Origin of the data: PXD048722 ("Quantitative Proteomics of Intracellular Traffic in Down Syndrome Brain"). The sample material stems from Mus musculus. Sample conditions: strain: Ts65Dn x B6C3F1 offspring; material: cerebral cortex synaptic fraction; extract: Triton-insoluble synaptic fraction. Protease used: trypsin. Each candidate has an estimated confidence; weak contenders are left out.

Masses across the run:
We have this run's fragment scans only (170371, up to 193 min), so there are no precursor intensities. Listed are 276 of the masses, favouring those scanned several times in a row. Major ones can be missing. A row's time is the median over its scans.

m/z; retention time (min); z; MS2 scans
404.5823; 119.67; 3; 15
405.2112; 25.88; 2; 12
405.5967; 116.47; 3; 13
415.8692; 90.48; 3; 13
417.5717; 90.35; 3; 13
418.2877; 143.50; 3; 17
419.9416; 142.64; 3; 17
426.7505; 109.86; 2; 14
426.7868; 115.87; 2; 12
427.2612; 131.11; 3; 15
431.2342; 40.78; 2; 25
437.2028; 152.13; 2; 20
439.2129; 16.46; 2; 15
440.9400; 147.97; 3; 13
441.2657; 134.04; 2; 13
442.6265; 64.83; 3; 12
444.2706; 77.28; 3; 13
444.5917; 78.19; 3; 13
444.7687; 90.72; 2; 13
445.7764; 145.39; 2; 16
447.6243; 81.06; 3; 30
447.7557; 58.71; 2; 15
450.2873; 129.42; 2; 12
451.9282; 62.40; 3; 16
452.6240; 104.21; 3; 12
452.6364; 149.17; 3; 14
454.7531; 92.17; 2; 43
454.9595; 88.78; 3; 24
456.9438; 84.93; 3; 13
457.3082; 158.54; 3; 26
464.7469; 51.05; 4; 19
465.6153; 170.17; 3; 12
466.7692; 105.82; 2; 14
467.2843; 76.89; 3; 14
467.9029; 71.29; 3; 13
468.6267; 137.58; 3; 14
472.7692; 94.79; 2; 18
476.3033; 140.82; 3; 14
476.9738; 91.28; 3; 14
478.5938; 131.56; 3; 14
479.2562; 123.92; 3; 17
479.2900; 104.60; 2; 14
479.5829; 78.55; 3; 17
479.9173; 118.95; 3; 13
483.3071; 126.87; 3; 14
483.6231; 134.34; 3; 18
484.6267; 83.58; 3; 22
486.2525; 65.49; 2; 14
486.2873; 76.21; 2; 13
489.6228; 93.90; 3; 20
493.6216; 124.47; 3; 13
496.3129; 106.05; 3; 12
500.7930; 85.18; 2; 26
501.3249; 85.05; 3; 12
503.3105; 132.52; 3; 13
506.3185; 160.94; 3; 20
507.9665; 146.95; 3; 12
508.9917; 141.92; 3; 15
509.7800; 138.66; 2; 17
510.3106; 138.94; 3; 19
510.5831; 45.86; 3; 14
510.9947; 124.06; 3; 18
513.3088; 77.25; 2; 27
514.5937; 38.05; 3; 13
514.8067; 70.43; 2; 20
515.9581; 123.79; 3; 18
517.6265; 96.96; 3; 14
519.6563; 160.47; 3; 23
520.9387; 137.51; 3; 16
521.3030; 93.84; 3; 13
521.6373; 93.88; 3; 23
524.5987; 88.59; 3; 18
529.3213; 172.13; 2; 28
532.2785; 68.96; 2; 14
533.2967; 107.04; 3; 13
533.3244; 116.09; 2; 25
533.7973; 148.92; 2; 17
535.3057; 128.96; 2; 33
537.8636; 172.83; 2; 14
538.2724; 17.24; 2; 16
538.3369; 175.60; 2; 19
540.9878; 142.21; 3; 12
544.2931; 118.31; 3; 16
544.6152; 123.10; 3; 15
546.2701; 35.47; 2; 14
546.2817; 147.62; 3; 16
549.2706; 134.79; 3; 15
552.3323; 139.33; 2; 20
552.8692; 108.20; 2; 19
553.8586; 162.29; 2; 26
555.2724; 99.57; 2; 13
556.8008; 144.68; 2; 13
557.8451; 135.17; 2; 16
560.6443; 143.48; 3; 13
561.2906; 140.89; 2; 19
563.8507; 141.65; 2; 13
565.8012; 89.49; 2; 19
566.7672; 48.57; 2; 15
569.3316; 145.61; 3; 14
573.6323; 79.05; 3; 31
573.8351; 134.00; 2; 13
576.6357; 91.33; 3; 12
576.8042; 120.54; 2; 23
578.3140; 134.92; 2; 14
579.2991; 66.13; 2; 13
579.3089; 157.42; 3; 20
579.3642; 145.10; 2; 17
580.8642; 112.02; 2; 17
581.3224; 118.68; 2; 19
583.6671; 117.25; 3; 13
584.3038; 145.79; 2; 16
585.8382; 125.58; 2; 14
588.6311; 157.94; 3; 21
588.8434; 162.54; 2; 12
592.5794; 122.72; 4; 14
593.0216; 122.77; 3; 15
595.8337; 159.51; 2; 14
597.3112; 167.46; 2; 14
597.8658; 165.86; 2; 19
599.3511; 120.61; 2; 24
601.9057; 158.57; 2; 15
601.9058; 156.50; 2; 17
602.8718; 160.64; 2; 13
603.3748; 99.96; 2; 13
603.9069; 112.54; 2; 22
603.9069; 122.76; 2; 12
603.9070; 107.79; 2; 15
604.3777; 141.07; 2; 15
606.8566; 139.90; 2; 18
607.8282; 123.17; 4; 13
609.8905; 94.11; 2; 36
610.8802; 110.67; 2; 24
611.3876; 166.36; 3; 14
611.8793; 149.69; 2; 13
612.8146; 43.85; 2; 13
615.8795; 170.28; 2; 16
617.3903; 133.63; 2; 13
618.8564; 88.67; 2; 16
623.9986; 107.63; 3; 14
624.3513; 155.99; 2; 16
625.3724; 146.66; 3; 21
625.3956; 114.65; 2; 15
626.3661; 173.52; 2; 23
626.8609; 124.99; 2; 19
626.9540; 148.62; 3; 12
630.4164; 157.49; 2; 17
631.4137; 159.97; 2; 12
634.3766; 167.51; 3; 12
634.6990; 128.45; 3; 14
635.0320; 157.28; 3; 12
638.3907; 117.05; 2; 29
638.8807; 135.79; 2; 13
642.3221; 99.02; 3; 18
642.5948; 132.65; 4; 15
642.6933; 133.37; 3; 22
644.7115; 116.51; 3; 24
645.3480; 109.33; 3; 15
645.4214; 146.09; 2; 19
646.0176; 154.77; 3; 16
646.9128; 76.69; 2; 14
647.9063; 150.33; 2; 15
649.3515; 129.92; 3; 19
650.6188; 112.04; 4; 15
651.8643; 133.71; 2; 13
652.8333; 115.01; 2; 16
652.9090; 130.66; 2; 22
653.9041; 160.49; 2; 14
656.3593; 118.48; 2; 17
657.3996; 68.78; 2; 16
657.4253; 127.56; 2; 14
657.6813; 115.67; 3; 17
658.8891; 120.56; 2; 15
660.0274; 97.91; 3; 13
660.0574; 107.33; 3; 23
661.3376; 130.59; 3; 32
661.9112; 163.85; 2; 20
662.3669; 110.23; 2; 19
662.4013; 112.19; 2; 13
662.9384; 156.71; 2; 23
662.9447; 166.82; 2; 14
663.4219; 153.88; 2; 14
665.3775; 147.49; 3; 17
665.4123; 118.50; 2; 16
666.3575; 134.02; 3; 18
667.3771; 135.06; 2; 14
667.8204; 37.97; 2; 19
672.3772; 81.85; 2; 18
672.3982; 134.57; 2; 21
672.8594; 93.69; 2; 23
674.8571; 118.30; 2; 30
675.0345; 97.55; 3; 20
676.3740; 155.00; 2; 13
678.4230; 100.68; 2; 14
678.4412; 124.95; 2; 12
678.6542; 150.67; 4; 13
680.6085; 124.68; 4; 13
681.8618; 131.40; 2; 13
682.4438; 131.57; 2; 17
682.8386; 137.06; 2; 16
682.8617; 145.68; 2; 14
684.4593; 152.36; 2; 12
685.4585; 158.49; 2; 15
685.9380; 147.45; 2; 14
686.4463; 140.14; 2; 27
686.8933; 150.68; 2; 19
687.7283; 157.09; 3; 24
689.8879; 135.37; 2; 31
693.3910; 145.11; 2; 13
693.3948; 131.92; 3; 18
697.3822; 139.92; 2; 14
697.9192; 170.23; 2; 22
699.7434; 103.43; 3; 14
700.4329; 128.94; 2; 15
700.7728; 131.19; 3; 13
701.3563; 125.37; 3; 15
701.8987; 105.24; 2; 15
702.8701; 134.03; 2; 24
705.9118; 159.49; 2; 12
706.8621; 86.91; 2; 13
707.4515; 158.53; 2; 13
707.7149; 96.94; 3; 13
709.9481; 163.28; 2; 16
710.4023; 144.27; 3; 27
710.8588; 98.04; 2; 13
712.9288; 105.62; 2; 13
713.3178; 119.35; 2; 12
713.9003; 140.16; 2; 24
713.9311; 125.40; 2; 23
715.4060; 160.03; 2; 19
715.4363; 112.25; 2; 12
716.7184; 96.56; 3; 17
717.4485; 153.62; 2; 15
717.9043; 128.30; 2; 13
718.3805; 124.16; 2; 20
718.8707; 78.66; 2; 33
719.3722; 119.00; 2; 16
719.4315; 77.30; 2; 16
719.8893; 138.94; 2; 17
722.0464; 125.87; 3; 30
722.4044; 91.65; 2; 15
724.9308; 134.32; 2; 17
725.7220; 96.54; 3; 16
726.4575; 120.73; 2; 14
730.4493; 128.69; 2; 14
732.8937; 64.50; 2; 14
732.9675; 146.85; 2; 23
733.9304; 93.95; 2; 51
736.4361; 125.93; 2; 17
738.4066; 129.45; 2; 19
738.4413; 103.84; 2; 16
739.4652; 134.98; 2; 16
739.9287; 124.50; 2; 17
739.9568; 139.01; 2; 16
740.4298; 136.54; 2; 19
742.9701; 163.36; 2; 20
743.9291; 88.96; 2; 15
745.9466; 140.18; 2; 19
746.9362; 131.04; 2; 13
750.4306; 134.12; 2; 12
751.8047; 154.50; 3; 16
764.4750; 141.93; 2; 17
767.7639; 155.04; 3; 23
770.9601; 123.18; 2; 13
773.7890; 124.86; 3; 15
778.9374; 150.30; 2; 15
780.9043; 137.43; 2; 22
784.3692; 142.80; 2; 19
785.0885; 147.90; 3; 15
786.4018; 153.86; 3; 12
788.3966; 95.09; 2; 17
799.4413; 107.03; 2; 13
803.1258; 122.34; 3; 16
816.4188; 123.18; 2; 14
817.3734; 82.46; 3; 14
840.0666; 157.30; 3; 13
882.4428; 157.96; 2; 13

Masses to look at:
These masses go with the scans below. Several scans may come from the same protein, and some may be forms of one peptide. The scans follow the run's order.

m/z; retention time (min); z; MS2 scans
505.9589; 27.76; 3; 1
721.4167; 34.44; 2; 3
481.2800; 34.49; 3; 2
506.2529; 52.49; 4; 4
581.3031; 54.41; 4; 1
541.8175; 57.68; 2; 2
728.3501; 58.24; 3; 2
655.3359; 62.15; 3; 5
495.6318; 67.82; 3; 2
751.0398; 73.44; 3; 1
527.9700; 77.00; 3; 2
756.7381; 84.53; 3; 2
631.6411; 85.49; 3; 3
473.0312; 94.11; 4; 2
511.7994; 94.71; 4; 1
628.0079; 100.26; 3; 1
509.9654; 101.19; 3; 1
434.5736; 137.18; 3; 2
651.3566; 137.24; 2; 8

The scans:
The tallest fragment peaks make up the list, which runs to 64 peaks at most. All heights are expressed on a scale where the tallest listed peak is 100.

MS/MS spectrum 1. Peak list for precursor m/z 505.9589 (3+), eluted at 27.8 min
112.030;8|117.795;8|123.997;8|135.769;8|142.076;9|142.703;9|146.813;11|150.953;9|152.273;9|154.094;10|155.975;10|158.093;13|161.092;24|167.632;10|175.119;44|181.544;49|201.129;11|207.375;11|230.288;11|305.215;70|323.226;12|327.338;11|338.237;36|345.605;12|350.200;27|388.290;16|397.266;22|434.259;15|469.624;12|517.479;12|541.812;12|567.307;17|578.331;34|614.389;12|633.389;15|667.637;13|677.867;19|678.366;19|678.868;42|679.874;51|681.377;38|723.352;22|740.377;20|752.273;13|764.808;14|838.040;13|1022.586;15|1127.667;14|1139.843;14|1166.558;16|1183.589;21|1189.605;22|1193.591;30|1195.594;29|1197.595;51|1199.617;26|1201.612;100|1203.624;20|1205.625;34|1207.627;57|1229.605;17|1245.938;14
Ion assignments: {"tag ion": 305.215, "y1": 175.119, "b5^2": 578.331, "y4^2": 397.266, "b4": 723.352, "b1": 434.259, "y1-NH3": 158.093, "y7^2": 541.812}
Candidates, best first:
1. [TMTpro]-ESSDK[TMTpro]VSR: fairly confident

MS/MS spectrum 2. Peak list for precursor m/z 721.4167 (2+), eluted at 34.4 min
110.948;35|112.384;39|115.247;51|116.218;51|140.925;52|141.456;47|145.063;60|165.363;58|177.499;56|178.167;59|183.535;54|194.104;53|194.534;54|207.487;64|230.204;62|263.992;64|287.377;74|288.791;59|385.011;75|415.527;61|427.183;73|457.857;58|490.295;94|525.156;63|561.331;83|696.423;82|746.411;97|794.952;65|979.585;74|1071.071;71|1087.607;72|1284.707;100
Ion assignments: {"b5": 746.411, "b2": 490.295, "b3": 561.331, "y4": 696.423}
Candidates, best first:
1. [TMTpro]-NAANASASK[TMTpro]: fairly confident

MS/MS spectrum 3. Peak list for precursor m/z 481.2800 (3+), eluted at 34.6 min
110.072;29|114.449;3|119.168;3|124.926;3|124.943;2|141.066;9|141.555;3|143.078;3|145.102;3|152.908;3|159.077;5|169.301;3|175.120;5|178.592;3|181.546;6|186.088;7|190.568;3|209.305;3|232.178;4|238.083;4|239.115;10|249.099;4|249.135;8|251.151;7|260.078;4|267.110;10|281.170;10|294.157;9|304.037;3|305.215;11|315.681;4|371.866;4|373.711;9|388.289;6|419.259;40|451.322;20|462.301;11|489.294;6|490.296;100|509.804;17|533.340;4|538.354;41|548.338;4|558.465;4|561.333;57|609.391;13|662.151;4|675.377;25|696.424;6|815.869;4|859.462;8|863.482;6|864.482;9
Same neutral mass as scan 2, at another charge and at about the same time. The peaks in common include that scan's b2, b3 and y4.
Ion assignments: {"b2": 490.296, "b3": 561.333, "y2": 538.354, "b1": 419.259, "b4": 675.377, "y1": 451.322, "y3": 609.391, "a2": 462.301, "tag ion": 305.215, "y6-NH3": 864.482, "int. AS-H2O": 141.066, "int. AN": 186.088, "y4": 696.424, "int. AS": 159.077, "a3": 533.340}
Candidates, best first:
1. [TMTpro]-NAANASASK[TMTpro]: confident

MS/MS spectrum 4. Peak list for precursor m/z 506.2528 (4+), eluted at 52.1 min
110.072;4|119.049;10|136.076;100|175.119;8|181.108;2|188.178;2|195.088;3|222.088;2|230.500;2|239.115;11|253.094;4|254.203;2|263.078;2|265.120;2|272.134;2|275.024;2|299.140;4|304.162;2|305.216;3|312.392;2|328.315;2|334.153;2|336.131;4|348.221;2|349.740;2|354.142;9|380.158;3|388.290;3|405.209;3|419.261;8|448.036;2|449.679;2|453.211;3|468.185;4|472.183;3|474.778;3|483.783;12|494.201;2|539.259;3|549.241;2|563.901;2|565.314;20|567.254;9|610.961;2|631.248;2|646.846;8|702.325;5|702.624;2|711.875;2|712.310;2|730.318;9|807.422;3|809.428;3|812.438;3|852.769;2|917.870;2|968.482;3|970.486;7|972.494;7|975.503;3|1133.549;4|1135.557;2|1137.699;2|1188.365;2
Ion assignments: {"Imm-Y": 136.076, "y6^2": 565.314, "y5^2": 483.783, "b2": 239.115, "b3": 354.142, "b6": 567.254, "b7": 730.318, "y1": 175.119, "y4^2": 419.261, "y7^2": 646.846, "a7": 702.325, "int. HD": 253.094, "Imm-H": 110.072, "b3-H2O": 336.131, "y3": 405.209, "b4": 453.211, "tag ion": 305.216, "a6": 539.259, "y5-H2O^2": 474.778, "y2": 304.162, "b7-H2O": 712.310, "b6-H2O": 549.241}
Candidates, best first:
1. THDVGGYYYEK[TMTpro]TER: confident

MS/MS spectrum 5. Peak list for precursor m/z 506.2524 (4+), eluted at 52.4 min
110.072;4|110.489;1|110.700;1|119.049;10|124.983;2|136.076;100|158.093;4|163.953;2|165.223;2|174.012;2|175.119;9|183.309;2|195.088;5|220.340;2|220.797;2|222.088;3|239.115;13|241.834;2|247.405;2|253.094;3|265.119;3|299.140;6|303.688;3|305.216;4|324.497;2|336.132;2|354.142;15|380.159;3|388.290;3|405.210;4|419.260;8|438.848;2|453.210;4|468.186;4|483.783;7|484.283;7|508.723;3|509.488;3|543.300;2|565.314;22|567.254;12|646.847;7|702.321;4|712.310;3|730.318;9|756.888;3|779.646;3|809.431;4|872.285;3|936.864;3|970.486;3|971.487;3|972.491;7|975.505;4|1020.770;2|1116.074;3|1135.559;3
The same precursor as scan 4 and at about the same time. Shared peaks include that scan's b6, b7, y1, y3, y4^2, y5^2, y6^2 and y7^2.
Ion assignments: {"Imm-Y": 136.076, "y6^2": 565.314, "b3": 354.142, "b2": 239.115, "b6": 567.254, "b7": 730.318, "y1": 175.119, "y4^2": 419.260, "y7^2": 646.847, "y5^2 M+1": 484.283, "y5^2": 483.783, "a7": 702.321, "Imm-H": 110.072, "y3": 405.210, "y1-NH3": 158.093, "tag ion": 305.216, "b4": 453.210, "int. HD": 253.094, "y9^2": 756.888, "b7-H2O": 712.310, "b3-H2O": 336.132}
Candidates, best first:
1. THDVGGYYYEK[TMTpro]TER: confident

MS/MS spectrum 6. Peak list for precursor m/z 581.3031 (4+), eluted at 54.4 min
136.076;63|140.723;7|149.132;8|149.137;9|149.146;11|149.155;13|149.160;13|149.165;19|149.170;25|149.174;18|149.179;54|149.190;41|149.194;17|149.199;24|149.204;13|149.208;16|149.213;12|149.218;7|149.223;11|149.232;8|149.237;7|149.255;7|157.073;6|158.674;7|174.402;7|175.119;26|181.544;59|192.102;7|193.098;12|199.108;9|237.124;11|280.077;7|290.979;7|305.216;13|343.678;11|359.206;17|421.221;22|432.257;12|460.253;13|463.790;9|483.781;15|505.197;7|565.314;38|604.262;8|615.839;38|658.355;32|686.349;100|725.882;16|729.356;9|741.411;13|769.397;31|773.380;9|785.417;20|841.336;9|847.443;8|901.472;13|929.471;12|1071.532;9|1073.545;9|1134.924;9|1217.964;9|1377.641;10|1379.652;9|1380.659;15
Ion assignments: {"b6": 686.349, "Imm-Y": 136.076, "y7^2": 615.839, "y6^2": 565.314, "a6": 658.355, "y10^2": 769.397, "y1": 175.119, "b7": 785.417, "b3": 359.206, "y9^2": 725.882, "y5^2": 483.781, "b4": 460.253, "a9": 901.472, "tag ion": 305.216, "a4": 432.257, "b9": 929.471, "b6^2": 343.678}
Candidates, best first:
1. TTRTPEVSGYTYEK[TMTpro]TER: confident

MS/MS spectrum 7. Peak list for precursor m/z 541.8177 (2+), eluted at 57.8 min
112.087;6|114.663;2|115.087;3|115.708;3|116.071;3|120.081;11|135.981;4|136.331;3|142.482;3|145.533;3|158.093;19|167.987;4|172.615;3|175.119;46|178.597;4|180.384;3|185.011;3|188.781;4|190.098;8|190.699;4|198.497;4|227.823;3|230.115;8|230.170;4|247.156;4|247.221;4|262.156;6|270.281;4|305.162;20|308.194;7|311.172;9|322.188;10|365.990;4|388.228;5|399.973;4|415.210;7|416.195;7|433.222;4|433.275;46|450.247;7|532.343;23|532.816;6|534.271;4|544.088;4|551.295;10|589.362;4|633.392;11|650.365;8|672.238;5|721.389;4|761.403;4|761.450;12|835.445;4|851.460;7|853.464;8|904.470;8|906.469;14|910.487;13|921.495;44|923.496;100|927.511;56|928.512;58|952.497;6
Ion assignments: -
Candidates, best first: no confident match

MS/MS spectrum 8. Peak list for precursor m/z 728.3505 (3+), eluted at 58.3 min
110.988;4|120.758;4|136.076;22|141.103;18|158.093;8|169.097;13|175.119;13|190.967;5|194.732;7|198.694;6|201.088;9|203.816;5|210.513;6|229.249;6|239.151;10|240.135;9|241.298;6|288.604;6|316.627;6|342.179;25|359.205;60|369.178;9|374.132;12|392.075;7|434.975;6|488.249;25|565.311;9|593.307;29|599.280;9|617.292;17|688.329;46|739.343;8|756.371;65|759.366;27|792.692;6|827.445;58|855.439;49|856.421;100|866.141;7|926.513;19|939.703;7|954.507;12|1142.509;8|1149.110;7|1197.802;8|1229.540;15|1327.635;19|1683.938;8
Ion assignments: {"y8": 856.421, "b6": 756.371, "y3": 359.205, "a7": 827.445, "b7": 855.439, "y6": 688.329, "b5": 593.307, "y7": 759.366, "y4": 488.249, "y3-NH3": 342.179, "Imm-Y": 136.076, "b12": 1327.635, "a8": 926.513, "int. PA-CO": 141.103, "y5": 617.292, "y12": 1229.540, "y1": 175.119, "int. PA": 169.097, "b8": 954.507, "int. SGND": 374.132, "b2-NH3": 239.151, "int. PAA": 240.135, "y5-H2O": 599.280, "int. AE": 201.088, "int. PAAE": 369.178, "a5": 565.311, "b6-NH3": 739.343, "y1-NH3": 158.093, "y11": 1142.509}
Candidates, best first:
1. VRSSYYVVSGNDPAAEEPSR: confident

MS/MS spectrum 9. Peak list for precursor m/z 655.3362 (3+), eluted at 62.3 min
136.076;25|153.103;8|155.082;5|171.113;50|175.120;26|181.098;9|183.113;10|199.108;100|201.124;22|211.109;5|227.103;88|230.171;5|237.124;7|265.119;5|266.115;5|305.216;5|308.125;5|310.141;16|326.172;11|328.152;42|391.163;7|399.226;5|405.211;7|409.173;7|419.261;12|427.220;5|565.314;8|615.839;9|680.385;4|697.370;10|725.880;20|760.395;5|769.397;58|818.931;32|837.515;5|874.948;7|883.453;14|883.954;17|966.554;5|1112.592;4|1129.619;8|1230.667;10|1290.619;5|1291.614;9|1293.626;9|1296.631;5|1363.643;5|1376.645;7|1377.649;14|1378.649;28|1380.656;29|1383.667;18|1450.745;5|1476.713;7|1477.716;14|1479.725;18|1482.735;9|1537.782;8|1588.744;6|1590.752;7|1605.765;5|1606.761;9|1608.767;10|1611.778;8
Relative to scan 6, the neutral mass is about 358.20 Da lighter. Recurring here: that scan's y1, y6^2, y7^2, y9^2 and y10^2. Moved by the same mass: scan 6's b6 to 328.152 (b3 here), b7 to 427.220 (b4 here).
Ion assignments: {"b2": 199.108, "int. PE": 227.103, "y10^2": 769.397, "a2": 171.113, "b3": 328.152, "y11^2": 818.931, "y1": 175.120, "Imm-Y": 136.076, "y9^2": 725.880, "y12^2 M+1": 883.954, "b3-H2O": 310.141, "y12^2": 883.453, "y4^2": 419.261, "int. PEV": 326.172, "y7": 1230.667, "y8^2": 697.370, "y7^2": 615.839, "b2-H2O": 181.098, "y6": 1129.619, "y6^2": 565.314, "y10": 1537.782, "int. SGYT": 409.173, "int. YT-CO": 237.124, "y3": 405.211, "y9": 1450.745, "int. YT": 265.119, "int. SGY": 308.125, "tag ion": 305.216, "y10-H2O^2": 760.395, "a4": 399.226, "b4": 427.220, "y5": 966.554, "y4": 837.515, "y6-NH3": 1112.592}
Candidates, best first:
1. TPEVSGYTYEK[TMTpro]TER: confident

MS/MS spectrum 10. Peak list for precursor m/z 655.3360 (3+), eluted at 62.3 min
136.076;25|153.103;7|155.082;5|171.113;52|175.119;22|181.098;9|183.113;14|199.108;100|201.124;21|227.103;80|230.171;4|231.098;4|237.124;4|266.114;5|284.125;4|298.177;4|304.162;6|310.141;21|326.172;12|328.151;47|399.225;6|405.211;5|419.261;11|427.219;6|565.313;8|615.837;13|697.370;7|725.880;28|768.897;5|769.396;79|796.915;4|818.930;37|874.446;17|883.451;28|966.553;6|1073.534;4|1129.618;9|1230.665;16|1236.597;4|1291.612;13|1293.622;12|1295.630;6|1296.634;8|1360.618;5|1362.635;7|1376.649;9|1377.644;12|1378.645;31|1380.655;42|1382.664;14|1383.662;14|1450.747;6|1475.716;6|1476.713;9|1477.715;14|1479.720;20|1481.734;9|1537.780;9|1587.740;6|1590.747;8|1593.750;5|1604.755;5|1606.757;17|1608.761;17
Same precursor as scan 9 and at about the same time. Shared peaks include that scan's y7^2, y8^2, y9, y9^2, y10, y10^2, y11^2 and y12^2.
Ion assignments: {"b2": 199.108, "int. PE": 227.103, "y10^2": 769.396, "a2": 171.113, "b3": 328.151, "y11^2": 818.930, "y12^2": 883.451, "y9^2": 725.880, "Imm-Y": 136.076, "y1": 175.119, "b3-H2O": 310.141, "y12-H2O^2": 874.446, "y7": 1230.665, "y7^2": 615.837, "int. PEV": 326.172, "y4^2": 419.261, "y10": 1537.780, "y6": 1129.618, "b2-H2O": 181.098, "y6^2": 565.313, "y8^2": 697.370, "y5": 966.553, "b4": 427.219, "y2": 304.162, "a4": 399.225, "y9": 1450.747, "y3": 405.211, "int. TE": 231.098}
Candidates, best first:
1. TPEVSGYTYEK[TMTpro]TER: confident

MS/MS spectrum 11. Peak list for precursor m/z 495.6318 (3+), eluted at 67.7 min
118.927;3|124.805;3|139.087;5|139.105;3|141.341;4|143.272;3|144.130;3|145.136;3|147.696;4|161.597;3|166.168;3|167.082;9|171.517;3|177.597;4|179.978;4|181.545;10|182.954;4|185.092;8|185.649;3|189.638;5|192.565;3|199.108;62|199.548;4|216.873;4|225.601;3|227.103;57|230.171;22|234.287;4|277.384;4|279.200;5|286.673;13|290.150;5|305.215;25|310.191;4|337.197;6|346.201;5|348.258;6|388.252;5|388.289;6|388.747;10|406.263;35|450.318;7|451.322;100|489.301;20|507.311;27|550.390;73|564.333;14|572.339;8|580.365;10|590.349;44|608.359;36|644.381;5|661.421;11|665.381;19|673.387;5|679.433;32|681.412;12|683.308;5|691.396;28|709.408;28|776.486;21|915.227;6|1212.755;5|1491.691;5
Ion assignments: {"y1": 451.322, "y2": 550.390, "int. TP": 199.108, "int. PE": 227.103, "b3-H2O": 590.349, "b3": 608.359, "b1": 406.263, "y3": 679.433, "b4-H2O": 691.396, "b4": 709.408, "b2": 507.311, "tag ion": 305.215, "y4": 776.486, "b2-H2O": 489.301, "a4": 681.412, "y3-H2O": 661.421, "a3": 580.365, "y4^2": 388.747}
Candidates, best first:
1. [TMTpro]-TTTTPEVK[TMTpro]: confident

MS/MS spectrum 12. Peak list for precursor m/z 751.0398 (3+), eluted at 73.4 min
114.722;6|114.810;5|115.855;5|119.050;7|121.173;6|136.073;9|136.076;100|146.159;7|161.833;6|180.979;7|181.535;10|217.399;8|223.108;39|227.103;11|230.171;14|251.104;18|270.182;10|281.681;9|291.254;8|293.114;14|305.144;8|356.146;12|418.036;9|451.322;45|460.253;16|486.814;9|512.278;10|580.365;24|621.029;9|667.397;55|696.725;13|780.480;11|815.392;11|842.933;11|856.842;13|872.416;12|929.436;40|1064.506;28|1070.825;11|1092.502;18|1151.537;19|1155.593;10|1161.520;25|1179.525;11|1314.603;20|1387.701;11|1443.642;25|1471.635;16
Ion assignments: {"Imm-Y": 136.076, "y3": 667.397, "y1": 451.322, "b9": 929.436, "int. YS-CO": 223.108, "a10": 1064.506, "a13": 1443.642, "b11-H2O": 1161.520, "y2": 580.365, "a11": 1151.537, "b10": 1092.502, "int. YS": 251.104, "b13": 1471.635, "b4": 460.253, "int. YE": 293.114, "b8": 872.416, "int. PEE": 356.146, "int. PE": 227.103, "b7": 815.392, "y4": 780.480, "b11": 1179.525, "y2-H2O^2": 281.681}
Candidates, best first:
1. TTRTPEEGGYSYEISEK[TMTpro]: confident

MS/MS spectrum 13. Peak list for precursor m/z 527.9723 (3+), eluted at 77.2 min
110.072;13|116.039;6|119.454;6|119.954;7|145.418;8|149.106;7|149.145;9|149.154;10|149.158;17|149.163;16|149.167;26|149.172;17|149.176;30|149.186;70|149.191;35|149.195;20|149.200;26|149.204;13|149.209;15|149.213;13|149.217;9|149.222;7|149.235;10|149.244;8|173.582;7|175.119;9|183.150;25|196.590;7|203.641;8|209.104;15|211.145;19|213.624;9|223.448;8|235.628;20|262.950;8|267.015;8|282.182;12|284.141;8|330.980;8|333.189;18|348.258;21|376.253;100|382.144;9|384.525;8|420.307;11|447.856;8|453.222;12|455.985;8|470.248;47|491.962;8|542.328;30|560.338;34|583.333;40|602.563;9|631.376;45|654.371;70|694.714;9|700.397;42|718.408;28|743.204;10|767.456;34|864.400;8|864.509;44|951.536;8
Ion assignments: {"b1": 376.253, "y6": 654.371, "y4": 470.248, "b4": 631.376, "y8": 864.509, "b5-H2O": 700.397, "y5": 583.333, "y7": 767.456, "b3": 560.338, "b3-H2O": 542.328, "b5": 718.408, "int. PL-CO": 183.150, "a1": 348.258, "y4^2": 235.628, "int. PL": 211.145, "y3": 333.189, "int. HA": 209.104, "Imm-H": 110.072, "y4-NH3": 453.222, "int. PLA": 282.182, "y1": 175.119, "y9": 951.536}
Candidates, best first:
1. [TMTpro]-APSASPLAIHASR: confident

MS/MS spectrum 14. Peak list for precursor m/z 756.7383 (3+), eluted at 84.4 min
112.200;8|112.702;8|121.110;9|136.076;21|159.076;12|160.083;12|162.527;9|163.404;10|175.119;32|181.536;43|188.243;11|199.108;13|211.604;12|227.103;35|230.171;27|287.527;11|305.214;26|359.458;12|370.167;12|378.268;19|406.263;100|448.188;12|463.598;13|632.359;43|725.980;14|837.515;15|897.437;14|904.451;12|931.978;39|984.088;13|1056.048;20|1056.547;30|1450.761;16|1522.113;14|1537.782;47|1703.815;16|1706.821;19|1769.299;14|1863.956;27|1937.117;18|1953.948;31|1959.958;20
Relative to scan 9, the neutral mass is about 304.21 Da heavier. Shared peaks include scan 9's y1, y4, y9 and y10. Moved by the same mass: that scan's b3 to 632.359.
Ion assignments: {"b1": 406.263, "y10": 1537.782, "b3": 632.359, "y13^2": 931.978, "y1": 175.119, "tag ion": 305.214, "Imm-Y": 136.076, "a1": 378.268, "y9": 1450.761, "y4": 837.515}
Candidates, best first:
1. [TMTpro]-TPEVSGYTYEK[TMTpro]TER: fairly confident

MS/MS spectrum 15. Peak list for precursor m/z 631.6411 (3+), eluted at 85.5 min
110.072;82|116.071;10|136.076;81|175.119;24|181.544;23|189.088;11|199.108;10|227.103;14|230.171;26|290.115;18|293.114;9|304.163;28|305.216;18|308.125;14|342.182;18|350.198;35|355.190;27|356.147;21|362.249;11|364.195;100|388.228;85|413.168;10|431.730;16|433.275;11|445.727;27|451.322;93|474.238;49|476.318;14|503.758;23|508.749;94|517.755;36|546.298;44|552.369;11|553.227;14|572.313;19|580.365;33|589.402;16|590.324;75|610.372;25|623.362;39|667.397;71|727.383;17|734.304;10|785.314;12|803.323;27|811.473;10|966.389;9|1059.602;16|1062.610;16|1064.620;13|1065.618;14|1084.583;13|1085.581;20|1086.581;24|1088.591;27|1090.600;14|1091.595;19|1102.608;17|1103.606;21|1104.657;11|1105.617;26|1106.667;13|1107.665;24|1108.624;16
Relative to scan 12, this peptide measures about 358.20 Da lighter. Recurring here: that scan's y1, y2 and y3. Shifted by that mass: scan 12's b10 to 734.304 (b7 here).
Ion assignments: {"y1": 451.322, "Imm-Y": 136.076, "y3": 667.397, "y2": 580.365, "b8-H2O": 803.323, "tag ion": 305.216, "b6-H2O": 553.227, "b2": 199.108, "b7": 734.304, "b9-H2O": 966.389}
Candidates, best first:
1. TPEEGGYSYEISEK[TMTpro]: fairly confident

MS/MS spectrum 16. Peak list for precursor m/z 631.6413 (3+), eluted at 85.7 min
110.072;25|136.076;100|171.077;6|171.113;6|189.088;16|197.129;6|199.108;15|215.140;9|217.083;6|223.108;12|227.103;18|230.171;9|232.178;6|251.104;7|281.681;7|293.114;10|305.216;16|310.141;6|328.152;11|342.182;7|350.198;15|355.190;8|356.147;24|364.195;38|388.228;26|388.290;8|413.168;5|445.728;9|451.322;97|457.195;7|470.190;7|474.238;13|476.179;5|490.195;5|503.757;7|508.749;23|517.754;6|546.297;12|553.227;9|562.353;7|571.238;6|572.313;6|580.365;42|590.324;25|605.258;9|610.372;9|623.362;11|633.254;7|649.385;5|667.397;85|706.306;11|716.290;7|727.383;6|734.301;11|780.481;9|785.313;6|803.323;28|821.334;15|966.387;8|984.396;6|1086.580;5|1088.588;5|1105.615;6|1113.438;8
Same precursor as scan 15 and at about the same time. Shared peaks include scan 15's b2, b7, y1, y2 and y3.
Ion assignments: {"Imm-Y": 136.076, "y1": 451.322, "y3": 667.397, "y2": 580.365, "b8-H2O": 803.323, "int. PEE": 356.147, "int. PE": 227.103, "int. SE-CO": 189.088, "tag ion": 305.216, "b2": 199.108, "b8": 821.334, "int. YS-CO": 223.108, "a7": 706.306, "b7": 734.301, "b3": 328.152, "int. YE": 293.114, "b6-H2O": 553.227, "y4": 780.481, "b9-H2O": 966.387, "b10": 1113.438, "b4": 457.195, "y2-H2O^2": 281.681, "b7-H2O": 716.290, "int. PEEGG": 470.190, "int. YS": 251.104, "y2-H2O": 562.353, "int. PEEGGY": 633.254, "a2": 171.113, "b6": 571.238, "b3-H2O": 310.141, "int. SE": 217.083, "b9": 984.396, "y3-H2O": 649.385, "int. PEEG": 413.168}
Candidates, best first:
1. TPEEGGYSYEISEK[TMTpro]: confident

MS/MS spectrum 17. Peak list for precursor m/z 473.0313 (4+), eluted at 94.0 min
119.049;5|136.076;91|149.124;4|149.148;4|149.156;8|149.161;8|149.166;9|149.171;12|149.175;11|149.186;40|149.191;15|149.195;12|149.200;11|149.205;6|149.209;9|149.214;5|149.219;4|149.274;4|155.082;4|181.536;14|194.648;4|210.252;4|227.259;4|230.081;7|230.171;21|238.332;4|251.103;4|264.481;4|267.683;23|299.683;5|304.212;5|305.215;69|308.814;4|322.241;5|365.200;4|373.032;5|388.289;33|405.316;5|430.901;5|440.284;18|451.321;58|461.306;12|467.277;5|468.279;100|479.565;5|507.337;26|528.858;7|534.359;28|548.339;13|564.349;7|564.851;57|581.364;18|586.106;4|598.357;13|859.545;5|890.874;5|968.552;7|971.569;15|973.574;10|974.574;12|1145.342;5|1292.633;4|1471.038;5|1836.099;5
Ion assignments: {"b1": 468.279, "Imm-Y": 136.076, "tag ion": 305.215, "y1": 451.321, "b4^2": 564.851, "y2-CH4SO": 534.359, "b3^2": 507.337, "y2-CH4SO^2": 267.683, "a1": 440.284, "b2": 581.364, "y2": 598.357, "int. K[TMTpro]D": 548.339, "y2^2": 299.683}
Candidates, best first:
1. [TMTpro]-YIK[TMTpro]DYM[Oxidation]K[TMTpro]: confident

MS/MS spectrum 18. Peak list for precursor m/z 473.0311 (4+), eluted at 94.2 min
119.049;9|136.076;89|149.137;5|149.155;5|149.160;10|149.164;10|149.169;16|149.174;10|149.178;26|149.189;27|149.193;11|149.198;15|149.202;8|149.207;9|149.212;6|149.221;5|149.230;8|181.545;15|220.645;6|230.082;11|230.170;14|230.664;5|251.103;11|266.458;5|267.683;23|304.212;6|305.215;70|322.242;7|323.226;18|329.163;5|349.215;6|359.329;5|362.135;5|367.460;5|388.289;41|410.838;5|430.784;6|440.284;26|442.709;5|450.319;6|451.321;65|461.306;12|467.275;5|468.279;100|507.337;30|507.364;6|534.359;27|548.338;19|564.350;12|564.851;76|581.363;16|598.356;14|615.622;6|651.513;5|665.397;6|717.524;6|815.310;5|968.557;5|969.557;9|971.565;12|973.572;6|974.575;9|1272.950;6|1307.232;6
Same precursor as scan 17 and at about the same time. The peaks in common include scan 17's b1, b2, b3^2, b4^2, y1 and y2.
Ion assignments: {"b1": 468.279, "Imm-Y": 136.076, "b4^2": 564.851, "tag ion": 305.215, "y1": 451.321, "b3^2": 507.337, "y2-CH4SO": 534.359, "a1": 440.284, "int. K[TMTpro]D": 548.338, "b2": 581.363, "y2": 598.356}
Candidates, best first:
1. [TMTpro]-YIK[TMTpro]DYM[Oxidation]K[TMTpro]: confident

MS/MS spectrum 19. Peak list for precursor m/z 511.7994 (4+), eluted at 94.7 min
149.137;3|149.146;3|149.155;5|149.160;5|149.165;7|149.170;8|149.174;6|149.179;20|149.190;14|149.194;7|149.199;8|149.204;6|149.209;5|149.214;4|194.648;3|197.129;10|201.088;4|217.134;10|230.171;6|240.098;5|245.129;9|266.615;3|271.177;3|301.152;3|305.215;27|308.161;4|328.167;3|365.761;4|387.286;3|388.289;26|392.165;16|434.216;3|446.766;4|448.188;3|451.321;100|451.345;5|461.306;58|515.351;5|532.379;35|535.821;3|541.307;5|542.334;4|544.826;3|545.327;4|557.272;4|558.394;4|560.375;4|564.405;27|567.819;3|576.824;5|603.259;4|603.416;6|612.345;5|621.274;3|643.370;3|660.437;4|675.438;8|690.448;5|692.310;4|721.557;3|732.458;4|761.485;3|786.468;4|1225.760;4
Ion assignments: {"y1": 451.321, "b2": 532.379, "y2": 564.405, "tag ion": 305.215, "int. PFM[Oxidation]": 392.165, "y3-NH3": 675.438, "b2-NH3": 515.351, "b8^2": 576.824, "b7^2": 541.307, "b9^2": 612.345, "b8-H2O^2": 567.819, "int. PFM[Oxidation]TGA": 621.274, "int. TGAA": 301.152}
Candidates, best first:
1. VK[TMTpro]PFM[Oxidation]TGAAEQIK[TMTpro]: confident

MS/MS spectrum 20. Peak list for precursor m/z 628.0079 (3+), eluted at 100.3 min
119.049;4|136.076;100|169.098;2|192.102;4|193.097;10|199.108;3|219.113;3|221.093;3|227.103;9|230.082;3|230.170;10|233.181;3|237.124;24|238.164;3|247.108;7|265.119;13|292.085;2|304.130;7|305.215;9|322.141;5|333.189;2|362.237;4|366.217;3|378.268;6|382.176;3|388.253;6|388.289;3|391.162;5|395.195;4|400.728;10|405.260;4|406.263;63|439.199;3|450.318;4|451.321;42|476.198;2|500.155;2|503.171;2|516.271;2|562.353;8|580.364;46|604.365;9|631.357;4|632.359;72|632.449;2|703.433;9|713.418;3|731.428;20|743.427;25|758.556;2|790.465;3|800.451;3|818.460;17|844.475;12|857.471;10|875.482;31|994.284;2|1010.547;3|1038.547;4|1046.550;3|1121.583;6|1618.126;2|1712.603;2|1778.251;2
Compared with scan 14, this peptide measures about 386.19 Da lighter. Shared peaks include scan 14's b1 and b3. Shifted by that mass: that scan's y4 to 451.321 (y1 here).
Ion assignments: {"Imm-Y": 136.076, "b3": 632.359, "b1": 406.263, "y2": 580.364, "y1": 451.321, "b6": 875.482, "y3": 743.427, "int. YT-CO": 237.124, "b4": 731.428, "b5": 818.460, "int. YT": 265.119, "y4": 844.475, "int. GY-CO": 193.097, "b6-H2O": 857.471, "tag ion": 305.215, "a3": 604.365, "a4": 703.433, "int. PE": 227.103, "y2-H2O": 562.353, "int. YT-H2O": 247.108, "int. GYT-H2O": 304.130, "a1": 378.268, "b8-H2O": 1121.583, "int. GYT": 322.141, "b7": 1038.547, "int. PE-CO": 199.108, "y6-H2O": 1046.550, "a5": 790.465, "a7": 1010.547, "b5-H2O": 800.451, "b4-H2O": 713.418, "int. GY": 221.093}
Candidates, best first:
1. [TMTpro]-TPEVSGYTYEK[TMTpro]: confident

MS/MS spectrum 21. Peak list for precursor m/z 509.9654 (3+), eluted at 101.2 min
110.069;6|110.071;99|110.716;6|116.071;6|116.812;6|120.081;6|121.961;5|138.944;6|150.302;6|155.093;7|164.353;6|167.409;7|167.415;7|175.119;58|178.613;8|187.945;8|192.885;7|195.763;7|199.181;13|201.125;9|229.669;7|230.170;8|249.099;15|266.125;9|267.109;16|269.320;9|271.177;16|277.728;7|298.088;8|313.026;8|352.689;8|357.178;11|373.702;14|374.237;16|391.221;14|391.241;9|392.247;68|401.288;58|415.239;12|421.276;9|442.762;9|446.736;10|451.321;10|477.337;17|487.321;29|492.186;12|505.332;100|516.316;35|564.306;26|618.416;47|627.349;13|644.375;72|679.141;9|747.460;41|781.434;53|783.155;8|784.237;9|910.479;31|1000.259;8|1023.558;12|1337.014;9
Ion assignments: {"b2": 505.332, "Imm-H": 110.071, "y5": 644.375, "b1": 392.247, "y1": 175.119, "y3": 401.288, "y6": 781.434, "b3": 618.416, "b4": 747.460, "y4": 516.316, "y7": 910.479, "b2-H2O": 487.321, "b7^2": 564.306, "a2": 477.337, "y2-NH3": 271.177, "int. EH": 267.109, "int. EH-H2O": 249.099, "y6^2": 391.221, "y5-NH3": 627.349, "y8": 1023.558, "int. QDL": 357.178, "y7-H2O^2": 446.736, "int. HQ": 266.125, "b5^2": 442.762}
Candidates, best first:
1. [TMTpro]-SIIEHQDLLR: confident

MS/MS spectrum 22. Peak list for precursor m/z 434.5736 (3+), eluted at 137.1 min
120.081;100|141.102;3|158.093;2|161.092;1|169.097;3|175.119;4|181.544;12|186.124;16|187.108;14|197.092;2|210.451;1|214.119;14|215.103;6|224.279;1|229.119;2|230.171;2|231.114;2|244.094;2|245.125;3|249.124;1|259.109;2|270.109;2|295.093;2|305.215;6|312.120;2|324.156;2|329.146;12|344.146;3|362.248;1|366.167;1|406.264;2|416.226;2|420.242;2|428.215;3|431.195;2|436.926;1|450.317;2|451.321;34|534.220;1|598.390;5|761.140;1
Ion assignments: {"Imm-F": 120.081, "y1": 451.321, "a2": 186.124, "b2": 214.119, "int. VD-CO": 187.108, "b3": 329.146, "int. VD": 215.103, "tag ion": 305.215, "y2": 598.390, "int. DVE": 344.146, "b4": 428.215, "b3-NH3": 312.120, "b2-NH3": 197.092, "int. VE": 229.119}
Candidates, best first:
1. NVDVEFFK[TMTpro]: confident

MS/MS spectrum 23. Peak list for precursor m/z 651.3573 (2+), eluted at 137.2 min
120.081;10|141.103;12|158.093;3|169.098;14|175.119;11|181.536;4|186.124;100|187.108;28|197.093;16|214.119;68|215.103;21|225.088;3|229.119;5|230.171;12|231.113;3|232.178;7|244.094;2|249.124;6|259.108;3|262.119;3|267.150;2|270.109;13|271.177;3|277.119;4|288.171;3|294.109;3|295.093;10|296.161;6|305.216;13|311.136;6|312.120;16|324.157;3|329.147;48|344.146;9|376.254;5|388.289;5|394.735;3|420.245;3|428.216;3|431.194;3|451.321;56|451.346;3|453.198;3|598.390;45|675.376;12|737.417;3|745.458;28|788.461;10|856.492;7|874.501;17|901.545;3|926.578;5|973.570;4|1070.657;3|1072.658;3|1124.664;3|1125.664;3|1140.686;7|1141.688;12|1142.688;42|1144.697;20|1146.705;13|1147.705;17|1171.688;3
The same neutral mass as scan 22, in a different charge state and at about the same time. Shared peaks include scan 22's b2, b3, b4, y1 and y2.
Ion assignments: {"a2": 186.124, "b2": 214.119, "y1": 451.321, "b3": 329.147, "y2": 598.390, "y3": 745.458, "int. VD-CO": 187.108, "int. VD": 215.103, "y4": 874.501, "b2-NH3": 197.093, "b3-NH3": 312.120, "tag ion": 305.216, "Imm-F": 120.081, "int. DVE": 344.146, "y4-H2O": 856.492, "int. EF-CO": 249.124, "b3-H2O": 311.136, "int. VE": 229.119, "y5": 973.570, "int. EF": 277.119, "b4": 428.216, "int. EF-H2O": 259.108}
Candidates, best first:
1. NVDVEFFK[TMTpro]: confident

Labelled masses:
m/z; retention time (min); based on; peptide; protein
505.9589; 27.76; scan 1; [TMTpro]-ESSDK[TMTpro]VSR; Map1b
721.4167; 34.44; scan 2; [TMTpro]-NAANASASK[TMTpro]; Map1b
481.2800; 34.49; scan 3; [TMTpro]-NAANASASK[TMTpro]; Map1b
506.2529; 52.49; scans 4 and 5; THDVGGYYYEK[TMTpro]TER; Map1b
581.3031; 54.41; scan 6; TTRTPEVSGYTYEK[TMTpro]TER; Map1b
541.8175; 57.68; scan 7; unknown; -
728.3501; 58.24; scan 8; VRSSYYVVSGNDPAAEEPSR; Map1b
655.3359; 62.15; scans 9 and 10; TPEVSGYTYEK[TMTpro]TER; Map1b
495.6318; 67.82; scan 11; [TMTpro]-TTTTPEVK[TMTpro]; Map1b
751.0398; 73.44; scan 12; TTRTPEEGGYSYEISEK[TMTpro]; Map1b
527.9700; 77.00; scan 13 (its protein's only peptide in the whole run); [TMTpro]-APSASPLAIHASR; Micall1 (rests on one peptide)
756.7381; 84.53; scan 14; [TMTpro]-TPEVSGYTYEK[TMTpro]TER; Map1b
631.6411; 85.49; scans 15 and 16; TPEEGGYSYEISEK[TMTpro]; Map1b
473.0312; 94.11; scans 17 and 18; [TMTpro]-YIK[TMTpro]DYM[Oxidation]K[TMTpro]; Tpt1
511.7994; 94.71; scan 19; VK[TMTpro]PFM[Oxidation]TGAAEQIK[TMTpro]; Tpt1
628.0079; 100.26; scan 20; [TMTpro]-TPEVSGYTYEK[TMTpro]; Map1b
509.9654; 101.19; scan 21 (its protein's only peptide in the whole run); [TMTpro]-SIIEHQDLLR; Smcr8 (rests on one peptide)
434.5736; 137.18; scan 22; NVDVEFFK[TMTpro]; Map1b
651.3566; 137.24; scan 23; NVDVEFFK[TMTpro]; Map1b

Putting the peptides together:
- Scans 1, 2, 3, 4, 5, 6, 8, 9, 10, 11, 12, 14, 15, 16, 20, 22 and 23: 11 peptides of Microtubule-associated protein 1B (Map1b, P14873). These scans cover residues 1894-1907, 1942-1975, 2275-2282, 2298-2305, 2318-2326, 2367-2374 and 2376-2395 of its 2464 residues.
- Scans 17, 18 and 19: 2 peptides of Translationally-controlled tumor protein (Tpt1, P63028). These scans cover residues 91-97 and 111-123 of its 172 residues.